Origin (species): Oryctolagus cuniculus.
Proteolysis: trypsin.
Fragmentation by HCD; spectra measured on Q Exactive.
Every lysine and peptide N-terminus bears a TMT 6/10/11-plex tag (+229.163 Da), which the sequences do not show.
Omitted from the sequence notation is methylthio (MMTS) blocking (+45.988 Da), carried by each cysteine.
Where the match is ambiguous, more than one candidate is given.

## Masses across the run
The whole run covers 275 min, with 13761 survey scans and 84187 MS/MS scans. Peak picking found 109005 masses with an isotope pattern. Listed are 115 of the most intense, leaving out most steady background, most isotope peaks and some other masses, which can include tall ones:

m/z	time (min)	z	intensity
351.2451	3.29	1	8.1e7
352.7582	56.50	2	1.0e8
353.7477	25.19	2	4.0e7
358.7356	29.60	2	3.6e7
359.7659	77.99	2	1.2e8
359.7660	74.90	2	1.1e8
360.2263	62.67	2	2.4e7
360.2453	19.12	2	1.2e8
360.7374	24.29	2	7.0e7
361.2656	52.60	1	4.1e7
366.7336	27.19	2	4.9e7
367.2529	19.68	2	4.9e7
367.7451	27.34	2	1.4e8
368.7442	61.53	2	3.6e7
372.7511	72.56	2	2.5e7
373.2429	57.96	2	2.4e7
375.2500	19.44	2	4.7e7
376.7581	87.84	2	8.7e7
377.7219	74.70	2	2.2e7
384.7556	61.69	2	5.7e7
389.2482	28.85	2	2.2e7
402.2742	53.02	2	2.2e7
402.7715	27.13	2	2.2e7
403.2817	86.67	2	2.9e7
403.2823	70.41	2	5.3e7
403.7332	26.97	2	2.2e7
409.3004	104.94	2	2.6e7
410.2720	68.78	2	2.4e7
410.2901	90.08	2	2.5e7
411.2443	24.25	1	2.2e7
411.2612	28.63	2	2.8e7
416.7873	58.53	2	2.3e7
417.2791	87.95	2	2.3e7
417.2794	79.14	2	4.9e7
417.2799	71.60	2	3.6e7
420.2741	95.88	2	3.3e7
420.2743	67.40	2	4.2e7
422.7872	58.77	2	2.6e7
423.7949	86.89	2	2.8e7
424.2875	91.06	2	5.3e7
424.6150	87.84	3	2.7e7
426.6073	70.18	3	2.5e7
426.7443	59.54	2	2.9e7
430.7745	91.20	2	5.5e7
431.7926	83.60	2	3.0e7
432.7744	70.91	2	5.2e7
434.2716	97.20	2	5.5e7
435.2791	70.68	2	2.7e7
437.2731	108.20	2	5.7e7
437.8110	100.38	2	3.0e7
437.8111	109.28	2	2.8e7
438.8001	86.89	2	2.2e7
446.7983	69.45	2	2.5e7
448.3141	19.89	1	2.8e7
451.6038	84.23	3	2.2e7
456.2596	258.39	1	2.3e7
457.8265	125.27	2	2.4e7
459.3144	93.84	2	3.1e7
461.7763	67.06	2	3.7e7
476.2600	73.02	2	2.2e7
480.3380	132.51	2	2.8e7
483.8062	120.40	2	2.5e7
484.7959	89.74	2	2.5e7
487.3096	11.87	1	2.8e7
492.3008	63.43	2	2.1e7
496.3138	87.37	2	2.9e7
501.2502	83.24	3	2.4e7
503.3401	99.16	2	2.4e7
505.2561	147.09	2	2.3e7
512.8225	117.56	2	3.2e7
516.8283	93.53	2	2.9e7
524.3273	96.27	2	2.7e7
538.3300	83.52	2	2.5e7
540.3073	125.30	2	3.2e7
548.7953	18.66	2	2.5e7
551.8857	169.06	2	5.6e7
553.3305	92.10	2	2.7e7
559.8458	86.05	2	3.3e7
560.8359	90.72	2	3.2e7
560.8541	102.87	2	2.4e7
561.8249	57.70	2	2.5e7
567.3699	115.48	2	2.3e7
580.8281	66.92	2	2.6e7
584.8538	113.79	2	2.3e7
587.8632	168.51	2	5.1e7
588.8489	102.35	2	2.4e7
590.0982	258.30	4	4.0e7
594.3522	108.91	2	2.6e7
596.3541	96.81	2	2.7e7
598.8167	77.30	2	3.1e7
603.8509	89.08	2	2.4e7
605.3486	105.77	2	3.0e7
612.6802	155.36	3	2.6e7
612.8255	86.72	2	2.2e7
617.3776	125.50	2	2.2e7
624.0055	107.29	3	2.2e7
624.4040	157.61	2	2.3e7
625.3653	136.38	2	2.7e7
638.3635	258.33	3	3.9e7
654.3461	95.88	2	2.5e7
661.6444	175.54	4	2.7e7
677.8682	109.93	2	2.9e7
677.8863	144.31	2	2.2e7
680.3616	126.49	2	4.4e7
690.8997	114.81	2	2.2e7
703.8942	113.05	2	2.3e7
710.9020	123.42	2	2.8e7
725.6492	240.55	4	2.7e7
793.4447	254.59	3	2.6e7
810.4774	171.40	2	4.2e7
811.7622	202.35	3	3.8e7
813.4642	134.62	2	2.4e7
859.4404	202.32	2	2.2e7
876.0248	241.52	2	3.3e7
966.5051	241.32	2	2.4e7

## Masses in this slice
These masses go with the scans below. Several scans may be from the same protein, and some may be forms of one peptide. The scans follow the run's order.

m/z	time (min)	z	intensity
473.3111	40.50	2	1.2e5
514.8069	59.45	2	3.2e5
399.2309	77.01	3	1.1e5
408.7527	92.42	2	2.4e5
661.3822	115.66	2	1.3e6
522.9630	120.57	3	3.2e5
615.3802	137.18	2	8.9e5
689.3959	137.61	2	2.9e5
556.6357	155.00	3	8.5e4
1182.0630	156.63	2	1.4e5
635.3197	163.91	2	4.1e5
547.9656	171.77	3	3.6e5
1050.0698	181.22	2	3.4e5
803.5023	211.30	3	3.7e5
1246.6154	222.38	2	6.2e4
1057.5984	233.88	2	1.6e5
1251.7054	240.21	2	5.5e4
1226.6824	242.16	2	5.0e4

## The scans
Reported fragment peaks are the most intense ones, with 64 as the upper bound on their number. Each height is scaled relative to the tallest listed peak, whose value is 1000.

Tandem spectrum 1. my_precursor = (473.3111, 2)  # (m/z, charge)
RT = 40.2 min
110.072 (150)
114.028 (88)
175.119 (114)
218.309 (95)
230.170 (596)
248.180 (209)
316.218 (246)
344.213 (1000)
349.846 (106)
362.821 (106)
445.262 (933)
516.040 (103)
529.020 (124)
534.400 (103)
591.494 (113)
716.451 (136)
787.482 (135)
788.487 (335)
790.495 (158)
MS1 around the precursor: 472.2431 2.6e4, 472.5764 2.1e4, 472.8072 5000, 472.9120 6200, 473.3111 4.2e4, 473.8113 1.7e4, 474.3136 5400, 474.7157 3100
Marked peaks: no assignments
Leading candidate: unknown

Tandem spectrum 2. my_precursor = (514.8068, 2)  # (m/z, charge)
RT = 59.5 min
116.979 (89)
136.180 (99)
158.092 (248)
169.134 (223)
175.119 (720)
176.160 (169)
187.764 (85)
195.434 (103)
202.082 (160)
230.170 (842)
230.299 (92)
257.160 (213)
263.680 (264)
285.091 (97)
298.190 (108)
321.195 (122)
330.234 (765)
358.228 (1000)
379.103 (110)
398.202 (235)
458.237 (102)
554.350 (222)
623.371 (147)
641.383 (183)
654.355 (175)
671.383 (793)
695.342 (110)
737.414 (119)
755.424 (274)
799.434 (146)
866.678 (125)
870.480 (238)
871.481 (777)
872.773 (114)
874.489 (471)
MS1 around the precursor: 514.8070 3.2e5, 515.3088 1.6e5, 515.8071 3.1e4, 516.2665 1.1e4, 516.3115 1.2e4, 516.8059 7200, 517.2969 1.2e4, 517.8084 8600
Marked peaks: [(175.119, "y1 +R"), (671.383, "y6"), (358.228, "b1 +Q"), (554.350, "b3 +PV"), (641.383, "b4 +S"), (755.424, "b5 +N"), (158.092, "y1-NH3"), (257.160, "y2-NH3"), (458.237, "y4-NH3"), (654.355, "y6-NH3"), (623.371, "b4-H2O"), (737.414, "b5-H2O"), (330.234, "a1"), (202.082, "int SN"), (398.202, "int PVSN"), (230.170, "cleaved tag")]
Leading candidate: QPVSNVR, high
Protein: Small muscular protein (SMPX, G1SG93)

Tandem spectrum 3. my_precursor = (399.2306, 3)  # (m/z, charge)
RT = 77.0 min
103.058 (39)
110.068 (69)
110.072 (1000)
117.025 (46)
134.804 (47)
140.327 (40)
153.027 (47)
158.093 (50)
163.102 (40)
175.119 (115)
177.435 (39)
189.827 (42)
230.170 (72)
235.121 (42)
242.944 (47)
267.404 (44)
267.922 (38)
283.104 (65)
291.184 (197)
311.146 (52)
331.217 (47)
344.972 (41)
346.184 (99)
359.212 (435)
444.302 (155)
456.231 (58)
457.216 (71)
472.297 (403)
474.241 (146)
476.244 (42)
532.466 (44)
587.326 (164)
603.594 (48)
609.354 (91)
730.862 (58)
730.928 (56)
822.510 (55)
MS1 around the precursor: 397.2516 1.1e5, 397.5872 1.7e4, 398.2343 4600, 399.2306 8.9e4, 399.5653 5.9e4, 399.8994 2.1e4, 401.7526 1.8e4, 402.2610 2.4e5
Marked peaks: [(175.119, "y1 +R"), (346.184, "y3 +GN"), (474.241, "y4 +Q"), (587.326, "y5 +I"), (359.212, "b1 +E"), (472.297, "b2 +L"), (609.354, "b3 +H"), (158.093, "y1-NH3"), (456.231, "y4-H2O"), (457.216, "y4-NH3"), (331.217, "a1"), (444.302, "a2"), (110.072, "imm H"), (230.170, "cleaved tag")]
Leading candidate: ELHIQGNR, very high
Protein: Ras suppressor protein 1 (RSU1, A0A5F9DDY6)

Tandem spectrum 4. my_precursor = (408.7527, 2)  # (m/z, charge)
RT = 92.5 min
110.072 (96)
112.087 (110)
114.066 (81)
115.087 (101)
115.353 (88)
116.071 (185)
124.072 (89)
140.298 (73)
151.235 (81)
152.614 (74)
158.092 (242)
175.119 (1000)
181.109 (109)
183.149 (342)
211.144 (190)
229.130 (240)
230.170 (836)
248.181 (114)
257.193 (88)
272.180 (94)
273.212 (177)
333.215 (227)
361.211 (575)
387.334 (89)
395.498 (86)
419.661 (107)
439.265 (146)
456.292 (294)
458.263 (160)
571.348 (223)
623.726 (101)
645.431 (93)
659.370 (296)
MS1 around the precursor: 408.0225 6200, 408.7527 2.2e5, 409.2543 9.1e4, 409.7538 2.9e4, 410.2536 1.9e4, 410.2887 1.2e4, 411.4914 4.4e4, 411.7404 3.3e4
Marked peaks: no assignments
Leading candidate: unassigned

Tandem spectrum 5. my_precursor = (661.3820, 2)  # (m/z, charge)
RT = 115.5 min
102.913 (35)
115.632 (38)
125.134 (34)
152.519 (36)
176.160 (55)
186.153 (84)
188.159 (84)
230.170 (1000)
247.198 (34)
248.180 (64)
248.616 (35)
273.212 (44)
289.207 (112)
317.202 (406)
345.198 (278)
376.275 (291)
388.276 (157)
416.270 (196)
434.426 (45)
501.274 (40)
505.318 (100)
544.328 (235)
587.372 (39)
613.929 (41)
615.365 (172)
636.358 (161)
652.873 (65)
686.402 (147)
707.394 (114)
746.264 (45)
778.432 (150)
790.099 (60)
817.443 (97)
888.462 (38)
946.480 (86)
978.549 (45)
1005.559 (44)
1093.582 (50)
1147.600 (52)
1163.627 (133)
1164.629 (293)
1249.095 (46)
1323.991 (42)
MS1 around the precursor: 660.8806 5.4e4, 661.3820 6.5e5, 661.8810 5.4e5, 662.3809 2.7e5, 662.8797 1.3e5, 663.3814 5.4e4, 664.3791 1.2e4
Marked peaks: [(376.275, "y1 +K"), (505.318, "y2 +E"), (636.358, "y3 +M"), (707.394, "y4 +A"), (778.432, "y5 +A"), (1005.559, "y7 +NL"), (317.202, "b1 +S"), (544.328, "b3 +NL"), (615.365, "b4 +A"), (686.402, "b5 +A"), (817.443, "b6 +M"), (946.480, "b7 +E"), (345.198, "y4-H2O²⁺"), (289.207, "a1"), (587.372, "a4"), (652.873, "precursor-NH3²⁺"), (230.170, "cleaved tag")]
Leading candidate: SNLAAMEK, very high
Protein: Protein diaphanous homolog 2 (DIAPH2, G1SSE1)

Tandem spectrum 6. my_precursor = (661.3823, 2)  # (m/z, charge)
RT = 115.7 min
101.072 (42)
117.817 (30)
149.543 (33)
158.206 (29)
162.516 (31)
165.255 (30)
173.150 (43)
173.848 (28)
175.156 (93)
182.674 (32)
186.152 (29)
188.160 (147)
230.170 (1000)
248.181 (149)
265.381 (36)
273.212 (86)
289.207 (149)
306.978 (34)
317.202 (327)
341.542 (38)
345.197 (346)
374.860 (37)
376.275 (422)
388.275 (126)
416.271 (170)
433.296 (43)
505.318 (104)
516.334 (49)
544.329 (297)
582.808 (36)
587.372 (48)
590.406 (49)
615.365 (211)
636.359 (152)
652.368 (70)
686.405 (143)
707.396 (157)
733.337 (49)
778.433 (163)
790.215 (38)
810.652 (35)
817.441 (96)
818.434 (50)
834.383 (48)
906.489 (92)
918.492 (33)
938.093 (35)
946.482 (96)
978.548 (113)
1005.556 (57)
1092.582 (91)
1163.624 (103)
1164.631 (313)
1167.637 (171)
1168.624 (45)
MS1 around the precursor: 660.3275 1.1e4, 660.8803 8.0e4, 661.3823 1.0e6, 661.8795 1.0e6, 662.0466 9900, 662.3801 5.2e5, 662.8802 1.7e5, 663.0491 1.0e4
Same precursor as scan 5 and at about the same time. Recurring here: scan 5's b6, b7, y1, y2, y3, y4, y5 and y7.
Marked peaks: [(376.275, "y1 +K"), (505.318, "y2 +E"), (636.359, "y3 +M"), (707.396, "y4 +A"), (778.433, "y5 +A"), (1005.556, "y7 +NL"), (317.202, "b1 +S"), (544.329, "b3 +NL"), (615.365, "b4 +A"), (686.405, "b5 +A"), (817.441, "b6 +M"), (946.482, "b7 +E"), (345.197, "y4-H2O²⁺"), (289.207, "a1"), (516.334, "a3"), (587.372, "a4"), (918.492, "a7"), (230.170, "cleaved tag")]
Leading candidate: SNLAAMEK, very high
Protein: Protein diaphanous homolog 2 (DIAPH2, G1SSE1)

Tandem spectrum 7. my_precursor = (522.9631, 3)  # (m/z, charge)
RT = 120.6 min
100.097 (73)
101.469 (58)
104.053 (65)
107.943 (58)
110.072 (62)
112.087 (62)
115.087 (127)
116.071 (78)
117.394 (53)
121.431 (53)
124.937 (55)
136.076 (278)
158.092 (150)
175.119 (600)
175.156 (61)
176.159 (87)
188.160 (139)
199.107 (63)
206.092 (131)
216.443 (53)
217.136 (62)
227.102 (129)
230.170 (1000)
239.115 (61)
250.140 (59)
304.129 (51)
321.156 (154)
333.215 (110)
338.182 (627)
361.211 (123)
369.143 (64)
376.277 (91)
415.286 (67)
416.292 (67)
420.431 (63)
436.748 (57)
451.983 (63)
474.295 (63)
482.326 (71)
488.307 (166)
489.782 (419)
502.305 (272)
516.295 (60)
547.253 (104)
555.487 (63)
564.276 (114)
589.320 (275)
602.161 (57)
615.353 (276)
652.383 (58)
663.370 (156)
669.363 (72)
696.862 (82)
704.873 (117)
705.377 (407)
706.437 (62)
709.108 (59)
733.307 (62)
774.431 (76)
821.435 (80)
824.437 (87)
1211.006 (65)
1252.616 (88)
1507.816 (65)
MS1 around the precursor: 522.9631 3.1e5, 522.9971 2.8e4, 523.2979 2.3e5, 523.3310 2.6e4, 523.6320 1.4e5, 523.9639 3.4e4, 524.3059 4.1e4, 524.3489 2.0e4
Marked peaks: [(175.119, "y1 +R"), (338.182, "y2 +Y"), (564.276, "y4 +PE"), (489.782, "y6²⁺ +GK"), (361.211, "b1 +M"), (474.295, "b2 +I"), (589.320, "b3 +D"), (502.305, "b5²⁺ +GK"), (615.353, "b7²⁺ +PE"), (158.092, "y1-NH3"), (321.156, "y2-NH3"), (547.253, "y4-NH3"), (333.215, "a1"), (199.107, "int PE-CO"), (227.102, "int PE"), (415.286, "int GK"), (104.053, "imm M"), (112.087, "imm R-NH3"), (136.076, "imm Y"), (230.170, "cleaved tag")]
Leading candidate: MIDGKPEYR, very high
Protein: Mitochondrial 2-oxoglutarate/malate carrier protein (SLC25A11, G1SER3)

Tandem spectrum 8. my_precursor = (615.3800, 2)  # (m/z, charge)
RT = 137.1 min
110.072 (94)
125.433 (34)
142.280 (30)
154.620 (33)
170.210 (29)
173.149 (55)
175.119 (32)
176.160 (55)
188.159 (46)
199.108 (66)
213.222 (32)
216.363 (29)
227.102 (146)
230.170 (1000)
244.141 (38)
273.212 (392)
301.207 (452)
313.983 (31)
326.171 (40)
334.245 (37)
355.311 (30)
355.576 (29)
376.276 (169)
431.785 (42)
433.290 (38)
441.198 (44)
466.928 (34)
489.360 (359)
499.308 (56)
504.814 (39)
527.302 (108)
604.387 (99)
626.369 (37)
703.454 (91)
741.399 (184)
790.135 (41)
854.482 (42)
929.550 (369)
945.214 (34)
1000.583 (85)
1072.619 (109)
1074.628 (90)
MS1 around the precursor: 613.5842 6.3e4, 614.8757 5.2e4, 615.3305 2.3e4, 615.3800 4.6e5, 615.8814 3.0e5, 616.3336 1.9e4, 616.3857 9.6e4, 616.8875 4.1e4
Marked peaks: [(376.276, "y1 +K"), (489.360, "y2 +L"), (604.387, "y3 +D"), (703.454, "y4 +V"), (929.550, "y6 +PE"), (301.207, "b1 +A"), (527.302, "b3 +PE"), (626.369, "b4 +V"), (741.399, "b5 +D"), (854.482, "b6 +L"), (273.212, "a1"), (499.308, "a3"), (199.108, "int PE-CO"), (227.102, "int PE"), (326.171, "int PEV"), (441.198, "int PEVD"), (230.170, "cleaved tag")]
Leading candidate: APEVDLK, high
Protein: AHNAK nucleoprotein (G1U7K4)

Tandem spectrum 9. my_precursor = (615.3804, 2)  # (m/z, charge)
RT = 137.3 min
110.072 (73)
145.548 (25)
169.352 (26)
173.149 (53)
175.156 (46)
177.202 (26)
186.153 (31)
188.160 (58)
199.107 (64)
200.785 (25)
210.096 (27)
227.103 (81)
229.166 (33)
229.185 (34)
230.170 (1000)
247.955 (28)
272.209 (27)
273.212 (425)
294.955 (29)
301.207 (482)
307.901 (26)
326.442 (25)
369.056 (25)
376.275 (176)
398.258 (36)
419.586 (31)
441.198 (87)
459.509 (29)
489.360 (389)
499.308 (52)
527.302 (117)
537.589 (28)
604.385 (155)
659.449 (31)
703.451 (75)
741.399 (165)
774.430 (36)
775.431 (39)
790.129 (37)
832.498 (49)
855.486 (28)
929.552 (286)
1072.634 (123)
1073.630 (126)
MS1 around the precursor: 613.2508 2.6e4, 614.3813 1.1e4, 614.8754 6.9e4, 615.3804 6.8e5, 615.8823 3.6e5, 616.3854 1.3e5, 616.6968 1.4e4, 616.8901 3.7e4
The same precursor as scan 8 and at about the same time. The peaks in common include that scan's b1, b3, b5, y1, y2, y3, y4 and y6.
Marked peaks: [(376.275, "y1 +K"), (489.360, "y2 +L"), (604.385, "y3 +D"), (703.451, "y4 +V"), (832.498, "y5 +E"), (929.552, "y6 +P"), (301.207, "b1 +A"), (398.258, "b2 +P"), (527.302, "b3 +E"), (741.399, "b5 +VD"), (273.212, "a1"), (499.308, "a3"), (199.107, "int PE-CO"), (227.103, "int PE"), (441.198, "int PEVD"), (230.170, "cleaved tag")]
Leading candidate: APEVDLK, very high
Protein: AHNAK nucleoprotein (G1U7K4)

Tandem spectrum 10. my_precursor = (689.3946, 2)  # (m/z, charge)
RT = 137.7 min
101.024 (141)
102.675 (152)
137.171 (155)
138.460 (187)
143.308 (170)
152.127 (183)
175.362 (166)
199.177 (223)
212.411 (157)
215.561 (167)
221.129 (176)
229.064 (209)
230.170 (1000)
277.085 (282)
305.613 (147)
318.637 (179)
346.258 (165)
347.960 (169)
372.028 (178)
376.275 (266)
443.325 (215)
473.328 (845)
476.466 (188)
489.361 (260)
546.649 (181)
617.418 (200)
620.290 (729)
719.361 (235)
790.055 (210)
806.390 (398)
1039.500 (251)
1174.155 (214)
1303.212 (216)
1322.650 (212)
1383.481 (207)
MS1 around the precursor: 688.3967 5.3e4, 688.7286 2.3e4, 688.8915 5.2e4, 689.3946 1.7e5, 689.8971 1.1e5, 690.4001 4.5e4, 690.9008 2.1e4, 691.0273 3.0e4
Marked peaks: [(376.275, "y1 +K"), (473.328, "y2 +P"), (620.290, "b4"), (719.361, "b5 +V"), (806.390, "b6 +S"), (230.170, "cleaved tag")]
Leading candidate: GSMDVSVPK, very high
Protein: AHNAK nucleoprotein (G1U7K4)

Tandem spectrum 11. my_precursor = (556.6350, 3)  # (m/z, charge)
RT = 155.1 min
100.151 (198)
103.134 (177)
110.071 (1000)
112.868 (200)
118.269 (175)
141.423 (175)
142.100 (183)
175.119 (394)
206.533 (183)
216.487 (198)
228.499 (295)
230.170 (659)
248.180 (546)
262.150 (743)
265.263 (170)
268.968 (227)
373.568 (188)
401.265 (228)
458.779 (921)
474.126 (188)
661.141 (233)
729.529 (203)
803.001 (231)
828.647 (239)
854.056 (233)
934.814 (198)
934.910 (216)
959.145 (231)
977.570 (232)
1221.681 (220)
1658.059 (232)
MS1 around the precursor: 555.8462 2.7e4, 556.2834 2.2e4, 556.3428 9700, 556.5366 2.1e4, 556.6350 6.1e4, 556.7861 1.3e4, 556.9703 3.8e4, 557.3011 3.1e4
Marked peaks: [(175.119, "y1 +R"), (262.150, "y2 +S"), (401.265, "b3²⁺ +KVD"), (458.779, "b4²⁺ +D"), (230.170, "cleaved tag")]
Leading candidate: KVDDIICDSR, high
Protein: Laminin subunit beta 1 (LAMB1, G1T7X6)

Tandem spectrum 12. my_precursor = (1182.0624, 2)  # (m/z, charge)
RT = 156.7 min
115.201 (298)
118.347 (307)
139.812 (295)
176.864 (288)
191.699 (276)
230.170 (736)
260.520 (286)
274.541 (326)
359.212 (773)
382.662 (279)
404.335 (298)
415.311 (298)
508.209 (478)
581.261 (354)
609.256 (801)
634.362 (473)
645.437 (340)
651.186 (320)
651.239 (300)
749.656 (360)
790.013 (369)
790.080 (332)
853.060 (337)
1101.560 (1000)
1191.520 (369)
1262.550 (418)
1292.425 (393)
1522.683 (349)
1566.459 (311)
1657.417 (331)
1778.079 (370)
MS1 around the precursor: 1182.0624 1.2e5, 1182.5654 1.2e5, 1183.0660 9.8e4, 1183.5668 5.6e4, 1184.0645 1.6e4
Marked peaks: [(634.362, "y3 +EEK"), (1101.560, "y8"), (359.212, "b1 +E"), (508.209, "b2 +C"), (609.256, "b3 +T"), (1191.520, "b9"), (1262.550, "b10 +A"), (581.261, "a3"), (230.170, "cleaved tag")]
Leading candidate: ECTPELGEGAPPASDEEK, high
Protein: Small muscular protein (SMPX, G1SG93)

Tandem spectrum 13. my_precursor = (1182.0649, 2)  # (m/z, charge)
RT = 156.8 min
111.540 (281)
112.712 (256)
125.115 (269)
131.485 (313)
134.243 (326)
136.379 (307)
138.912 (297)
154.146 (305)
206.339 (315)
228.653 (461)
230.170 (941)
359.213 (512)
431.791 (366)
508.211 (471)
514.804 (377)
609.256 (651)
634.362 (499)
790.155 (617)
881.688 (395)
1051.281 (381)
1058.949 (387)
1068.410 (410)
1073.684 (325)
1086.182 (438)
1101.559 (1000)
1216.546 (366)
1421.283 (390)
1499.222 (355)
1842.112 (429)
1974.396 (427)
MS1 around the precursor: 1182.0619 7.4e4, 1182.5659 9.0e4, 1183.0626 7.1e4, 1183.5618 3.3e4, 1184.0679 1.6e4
The same precursor as scan 12 and at about the same time. Shared peaks include scan 12's b1, b2, b3, y3 and y8.
Marked peaks: [(634.362, "y3 +EEK"), (1101.559, "y8"), (359.213, "b1 +E"), (508.211, "b2 +C"), (609.256, "b3 +T"), (230.170, "cleaved tag")]
Leading candidate: ECTPELGEGAPPASDEEK, high
Protein: Small muscular protein (SMPX, G1SG93)

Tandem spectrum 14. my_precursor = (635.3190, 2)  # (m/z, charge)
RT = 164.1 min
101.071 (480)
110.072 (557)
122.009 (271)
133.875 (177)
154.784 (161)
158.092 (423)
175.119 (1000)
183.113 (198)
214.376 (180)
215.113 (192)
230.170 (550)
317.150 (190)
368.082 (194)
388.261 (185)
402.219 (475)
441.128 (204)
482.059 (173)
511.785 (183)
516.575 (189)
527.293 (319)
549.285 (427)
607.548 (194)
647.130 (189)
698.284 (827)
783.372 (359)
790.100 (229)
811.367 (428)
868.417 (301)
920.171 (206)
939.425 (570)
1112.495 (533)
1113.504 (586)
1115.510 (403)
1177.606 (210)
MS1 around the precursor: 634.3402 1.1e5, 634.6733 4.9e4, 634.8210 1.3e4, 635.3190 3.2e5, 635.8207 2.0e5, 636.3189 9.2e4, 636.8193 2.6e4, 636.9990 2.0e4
Marked peaks: [(175.119, "y1 +R"), (868.417, "y7"), (402.219, "b2 +GD"), (549.285, "b3 +F"), (698.284, "b4 +C"), (811.367, "b5 +I"), (939.425, "b6 +Q"), (158.092, "y1-NH3"), (215.113, "y2-NH3"), (783.372, "a5"), (101.071, "imm Q"), (230.170, "cleaved tag")]
Leading candidate: GDFCIQVGR, very high
Protein: Nucleoside diphosphate kinase (NME2, U3KNZ4)

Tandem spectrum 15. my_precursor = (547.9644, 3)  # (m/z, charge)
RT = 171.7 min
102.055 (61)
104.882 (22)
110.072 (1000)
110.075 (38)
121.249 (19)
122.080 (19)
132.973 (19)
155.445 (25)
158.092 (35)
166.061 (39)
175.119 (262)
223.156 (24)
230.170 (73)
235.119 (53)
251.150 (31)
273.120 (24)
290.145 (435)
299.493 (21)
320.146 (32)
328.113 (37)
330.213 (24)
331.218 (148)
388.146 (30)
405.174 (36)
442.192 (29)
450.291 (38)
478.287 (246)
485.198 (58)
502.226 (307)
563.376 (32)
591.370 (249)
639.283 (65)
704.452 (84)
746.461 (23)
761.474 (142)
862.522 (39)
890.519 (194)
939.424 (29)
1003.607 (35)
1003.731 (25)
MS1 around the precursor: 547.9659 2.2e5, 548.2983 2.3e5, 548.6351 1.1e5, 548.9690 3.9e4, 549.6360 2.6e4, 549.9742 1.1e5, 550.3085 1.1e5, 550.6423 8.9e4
Marked peaks: [(175.119, "y1 +R"), (290.145, "y2 +D"), (405.174, "y3 +D"), (502.226, "y4 +P"), (639.283, "y5 +H"), (320.146, "y5²⁺"), (331.218, "b1 +T"), (478.287, "b2 +F"), (591.370, "b3 +I"), (704.452, "b4 +I"), (761.474, "b5 +G"), (890.519, "b6 +E"), (1003.607, "b7 +L"), (158.092, "y1-NH3"), (273.120, "y2-NH3"), (388.146, "y3-NH3"), (485.198, "y4-NH3"), (450.291, "a2"), (563.376, "a3"), (862.522, "a6"), (223.156, "int LH-CO"), (235.119, "int HP"), (251.150, "int LH"), (328.113, "int PDD"), (102.055, "imm E"), (110.072, "imm H"), (230.170, "cleaved tag")]
Leading candidate: TFIIGELHPDDR, very high
Protein: Cytochrome b5 (CYB5A, P00169)

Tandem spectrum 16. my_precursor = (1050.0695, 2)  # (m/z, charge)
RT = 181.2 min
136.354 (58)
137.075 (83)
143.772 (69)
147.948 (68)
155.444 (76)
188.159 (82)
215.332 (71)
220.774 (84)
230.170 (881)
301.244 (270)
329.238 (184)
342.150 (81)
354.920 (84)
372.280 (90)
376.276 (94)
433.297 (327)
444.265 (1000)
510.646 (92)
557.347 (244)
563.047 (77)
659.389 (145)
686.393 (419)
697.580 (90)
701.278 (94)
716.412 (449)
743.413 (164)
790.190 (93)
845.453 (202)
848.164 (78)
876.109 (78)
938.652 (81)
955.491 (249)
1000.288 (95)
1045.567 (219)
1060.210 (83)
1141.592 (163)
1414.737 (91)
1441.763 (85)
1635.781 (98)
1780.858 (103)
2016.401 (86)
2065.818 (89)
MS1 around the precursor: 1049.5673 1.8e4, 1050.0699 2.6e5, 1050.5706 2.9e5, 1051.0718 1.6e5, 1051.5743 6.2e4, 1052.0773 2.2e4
Marked peaks: [(376.276, "y1 +K"), (433.297, "y2 +G"), (659.389, "y4 +PE"), (716.412, "y5 +G"), (845.453, "y6 +E"), (1045.567, "y8 +SI"), (329.238, "b1 +V"), (444.265, "b2 +D"), (557.347, "b3 +I"), (686.393, "b4 +E"), (743.413, "b5 +G"), (955.491, "b7 +PD"), (1141.592, "b9 +VS"), (301.244, "a1"), (230.170, "cleaved tag")]
Leading candidate: VDIEGPDVSIEGPEGK, very high
Protein: AHNAK nucleoprotein (G1U7K4)

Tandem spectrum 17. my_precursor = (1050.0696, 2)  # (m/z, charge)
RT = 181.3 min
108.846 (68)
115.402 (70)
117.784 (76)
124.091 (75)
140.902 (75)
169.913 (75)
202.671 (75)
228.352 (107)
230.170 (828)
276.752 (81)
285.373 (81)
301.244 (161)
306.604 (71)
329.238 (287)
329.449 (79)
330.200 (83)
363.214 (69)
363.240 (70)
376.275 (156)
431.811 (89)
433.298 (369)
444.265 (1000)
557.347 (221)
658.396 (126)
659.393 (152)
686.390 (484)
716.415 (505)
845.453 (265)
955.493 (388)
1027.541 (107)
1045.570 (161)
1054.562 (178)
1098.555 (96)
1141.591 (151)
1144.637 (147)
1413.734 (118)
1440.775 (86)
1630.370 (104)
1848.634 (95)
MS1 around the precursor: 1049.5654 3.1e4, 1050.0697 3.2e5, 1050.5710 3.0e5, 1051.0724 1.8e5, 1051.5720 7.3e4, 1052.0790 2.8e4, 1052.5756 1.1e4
Same precursor as scan 16 and at about the same time. The peaks in common include scan 16's b7, b9, y1, y2, y4, y5, y6 and y8.
Marked peaks: [(376.275, "y1 +K"), (433.298, "y2 +G"), (659.393, "y4 +PE"), (716.415, "y5 +G"), (845.453, "y6 +E"), (1045.570, "y8 +SI"), (1144.637, "y9 +V"), (1413.734, "y12 +GPD"), (329.238, "b1 +V"), (444.265, "b2 +D"), (557.347, "b3 +I"), (686.390, "b4 +E"), (955.493, "b7 +GPD"), (1054.562, "b8 +V"), (1141.591, "b9 +S"), (301.244, "a1"), (658.396, "a4"), (230.170, "cleaved tag")]
Leading candidate: VDIEGPDVSIEGPEGK, very high
Protein: AHNAK nucleoprotein (G1U7K4)

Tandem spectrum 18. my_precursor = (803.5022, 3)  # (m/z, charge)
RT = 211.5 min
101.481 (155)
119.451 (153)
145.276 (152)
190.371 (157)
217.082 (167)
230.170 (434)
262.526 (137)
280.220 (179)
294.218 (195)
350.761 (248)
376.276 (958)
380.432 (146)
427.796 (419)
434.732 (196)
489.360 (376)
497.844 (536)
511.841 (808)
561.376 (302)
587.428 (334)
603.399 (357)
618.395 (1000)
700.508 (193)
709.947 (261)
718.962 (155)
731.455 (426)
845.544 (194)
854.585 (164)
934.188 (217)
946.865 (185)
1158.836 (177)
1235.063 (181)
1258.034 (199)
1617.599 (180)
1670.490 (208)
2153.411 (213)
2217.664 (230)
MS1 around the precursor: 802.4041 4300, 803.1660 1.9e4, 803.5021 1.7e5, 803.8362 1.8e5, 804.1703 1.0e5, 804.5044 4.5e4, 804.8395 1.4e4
Marked peaks: [(376.276, "y1 +K"), (489.360, "y2 +I"), (603.399, "y3 +N"), (731.455, "y4 +Q"), (587.428, "b1 +K"), (294.218, "b1²⁺"), (700.508, "b2 +L"), (350.761, "b2²⁺"), (854.585, "b4 +PG"), (427.796, "b4²⁺"), (511.841, "b6²⁺ +PA"), (561.376, "b7²⁺ +V"), (618.395, "b8²⁺ +N"), (709.947, "b10-NH3²⁺"), (217.082, "int SE"), (230.170, "cleaved tag")]
Leading candidate: KLPGPAVNLSEIQNIK, very high
Protein: Small muscular protein (SMPX, G1SG93)

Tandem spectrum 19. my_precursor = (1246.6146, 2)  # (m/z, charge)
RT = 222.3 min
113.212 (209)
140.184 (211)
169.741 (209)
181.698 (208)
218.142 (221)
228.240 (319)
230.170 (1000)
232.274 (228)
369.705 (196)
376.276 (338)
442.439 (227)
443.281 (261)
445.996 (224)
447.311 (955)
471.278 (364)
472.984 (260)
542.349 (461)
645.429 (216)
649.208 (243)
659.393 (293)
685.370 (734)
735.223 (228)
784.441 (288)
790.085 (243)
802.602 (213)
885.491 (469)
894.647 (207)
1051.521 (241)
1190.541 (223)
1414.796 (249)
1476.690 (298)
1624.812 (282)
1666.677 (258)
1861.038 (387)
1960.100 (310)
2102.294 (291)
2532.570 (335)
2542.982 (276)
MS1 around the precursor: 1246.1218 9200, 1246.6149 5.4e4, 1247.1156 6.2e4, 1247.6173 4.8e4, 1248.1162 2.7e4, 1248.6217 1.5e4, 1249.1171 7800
Marked peaks: [(376.276, "y1 +K"), (447.311, "y2 +A"), (659.393, "y4 +PD"), (1476.690, "y11"), (471.278, "b3 +GPS"), (685.370, "b5 +VD"), (784.441, "b6 +V"), (885.491, "b7 +T"), (443.281, "a3"), (230.170, "cleaved tag")]
Leading candidate: GPSVDVTMPDVDLECPDAK, high
Protein: AHNAK nucleoprotein (G1U7K4)

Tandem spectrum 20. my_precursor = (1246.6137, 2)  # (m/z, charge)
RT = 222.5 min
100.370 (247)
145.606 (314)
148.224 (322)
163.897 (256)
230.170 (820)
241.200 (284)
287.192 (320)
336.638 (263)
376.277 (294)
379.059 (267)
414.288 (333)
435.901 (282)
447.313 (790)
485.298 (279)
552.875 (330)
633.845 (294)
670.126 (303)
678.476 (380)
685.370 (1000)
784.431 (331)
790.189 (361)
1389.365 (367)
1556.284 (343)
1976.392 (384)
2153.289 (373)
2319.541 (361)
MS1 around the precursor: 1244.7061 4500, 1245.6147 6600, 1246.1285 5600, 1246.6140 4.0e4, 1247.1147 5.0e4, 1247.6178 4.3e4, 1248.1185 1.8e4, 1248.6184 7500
Same precursor as scan 19 and at about the same time. The peaks in common include scan 19's b5, b6, y1 and y2.
Marked peaks: [(376.277, "y1 +K"), (447.313, "y2 +A"), (287.192, "b1 +G"), (685.370, "b5"), (784.431, "b6 +V"), (230.170, "cleaved tag")]
Leading candidate: GPSVDVTMPDVDLECPDAK, high
Protein: AHNAK nucleoprotein (G1U7K4)

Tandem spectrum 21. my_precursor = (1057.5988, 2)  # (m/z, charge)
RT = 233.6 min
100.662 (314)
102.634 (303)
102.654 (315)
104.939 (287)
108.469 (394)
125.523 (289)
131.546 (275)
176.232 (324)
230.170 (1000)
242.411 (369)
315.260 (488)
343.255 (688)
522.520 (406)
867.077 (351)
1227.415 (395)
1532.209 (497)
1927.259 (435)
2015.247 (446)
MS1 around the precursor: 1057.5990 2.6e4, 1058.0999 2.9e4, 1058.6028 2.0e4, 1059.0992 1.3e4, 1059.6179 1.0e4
Marked peaks: no assignments
Leading candidate: no reliable match

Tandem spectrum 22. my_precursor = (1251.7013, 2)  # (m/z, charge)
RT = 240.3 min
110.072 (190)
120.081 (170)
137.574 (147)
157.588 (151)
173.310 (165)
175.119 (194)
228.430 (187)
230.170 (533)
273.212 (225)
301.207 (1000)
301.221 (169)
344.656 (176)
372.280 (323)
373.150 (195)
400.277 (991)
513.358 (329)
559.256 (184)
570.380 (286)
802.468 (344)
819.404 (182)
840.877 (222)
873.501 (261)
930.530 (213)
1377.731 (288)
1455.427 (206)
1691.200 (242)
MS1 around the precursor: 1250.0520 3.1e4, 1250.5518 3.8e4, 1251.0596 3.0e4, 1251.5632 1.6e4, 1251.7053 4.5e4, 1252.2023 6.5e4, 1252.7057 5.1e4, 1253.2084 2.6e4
Marked peaks: [(175.119, "y1 +R"), (301.207, "b1 +A"), (400.277, "b2 +V"), (513.358, "b3 +I"), (570.380, "b4 +G"), (802.468, "b6 +MT"), (873.501, "b7 +A"), (930.530, "b8 +G"), (1377.731, "b13"), (273.212, "a1"), (372.280, "a2"), (120.081, "imm F"), (230.170, "cleaved tag")]
Leading candidate: AVIGMTAGATGAFVGTPAEVALIR, high
Protein: Mitochondrial 2-oxoglutarate/malate carrier protein (SLC25A11, G1SER3)

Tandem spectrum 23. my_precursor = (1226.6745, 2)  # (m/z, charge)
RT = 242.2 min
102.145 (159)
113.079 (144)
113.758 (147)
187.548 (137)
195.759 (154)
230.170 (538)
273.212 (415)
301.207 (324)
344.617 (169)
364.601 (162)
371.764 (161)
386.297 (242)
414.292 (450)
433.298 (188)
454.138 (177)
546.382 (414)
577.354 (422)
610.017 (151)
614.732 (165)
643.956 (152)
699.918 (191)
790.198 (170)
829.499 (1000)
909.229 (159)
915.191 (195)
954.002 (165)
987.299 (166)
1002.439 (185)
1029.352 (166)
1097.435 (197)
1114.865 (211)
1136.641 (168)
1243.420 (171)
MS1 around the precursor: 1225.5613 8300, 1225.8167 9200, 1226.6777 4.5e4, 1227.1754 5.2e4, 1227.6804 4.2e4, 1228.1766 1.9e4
Marked peaks: [(433.298, "y2 +GK"), (546.382, "y3 +I"), (829.499, "y6 +PAD"), (301.207, "b1 +A"), (414.292, "b2 +L"), (577.354, "b3 +Y"), (273.212, "a1"), (386.297, "a2"), (230.170, "cleaved tag")]
Leading candidate: ALYLSDNDFEILPADIGK, high
Protein: Ras suppressor protein 1 (RSU1, A0A5F9DDY6)

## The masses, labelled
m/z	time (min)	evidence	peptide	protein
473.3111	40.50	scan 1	unassigned	-
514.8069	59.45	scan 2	QPVSNVR	SMPX
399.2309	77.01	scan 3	ELHIQGNR	RSU1
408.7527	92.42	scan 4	unassigned	-
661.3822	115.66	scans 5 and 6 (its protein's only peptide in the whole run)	SNLAAMEK	DIAPH2 (rests on one peptide)
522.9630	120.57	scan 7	MIDGKPEYR	SLC25A11
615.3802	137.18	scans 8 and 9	APEVDLK	AHNAK nucleoprotein (G1U7K4)
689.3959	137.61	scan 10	GSMDVSVPK	AHNAK nucleoprotein (G1U7K4)
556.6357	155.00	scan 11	KVDDIICDSR	LAMB1
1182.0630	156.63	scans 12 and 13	ECTPELGEGAPPASDEEK	SMPX
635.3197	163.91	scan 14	GDFCIQVGR	NME2
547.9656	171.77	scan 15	TFIIGELHPDDR	CYB5A
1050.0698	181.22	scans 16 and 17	VDIEGPDVSIEGPEGK	AHNAK nucleoprotein (G1U7K4)
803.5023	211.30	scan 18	KLPGPAVNLSEIQNIK	SMPX
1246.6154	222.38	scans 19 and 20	GPSVDVTMPDVDLECPDAK	AHNAK nucleoprotein (G1U7K4)
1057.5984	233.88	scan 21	unassigned	-
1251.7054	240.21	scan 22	AVIGMTAGATGAFVGTPAEVALIR	SLC25A11
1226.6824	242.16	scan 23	ALYLSDNDFEILPADIGK	RSU1

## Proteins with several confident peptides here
- Scans 2, 12, 13 and 18: 3 peptides of Small muscular protein (SMPX, G1SG93). These scans cover residues 6-12, 37-54 and 62-77 of its 88 residues.
- Scans 3 and 23: 2 peptides of Ras suppressor protein 1 (RSU1, A0A5F9DDY6). These scans cover residues 138-155 and 184-191 of its 295 residues.
- Scans 7 and 22: 2 peptides of Mitochondrial 2-oxoglutarate/malate carrier protein (SLC25A11, G1SER3). These scans cover residues 123-146 and 252-260 of its 314 residues.
- Scans 8, 9, 10, 16, 17, 19 and 20: 4 peptides of AHNAK nucleoprotein (G1U7K4). These scans cover residues 1491-1499, 1506-1524, 2038-2053 and 2102-2108 of its 2159 residues.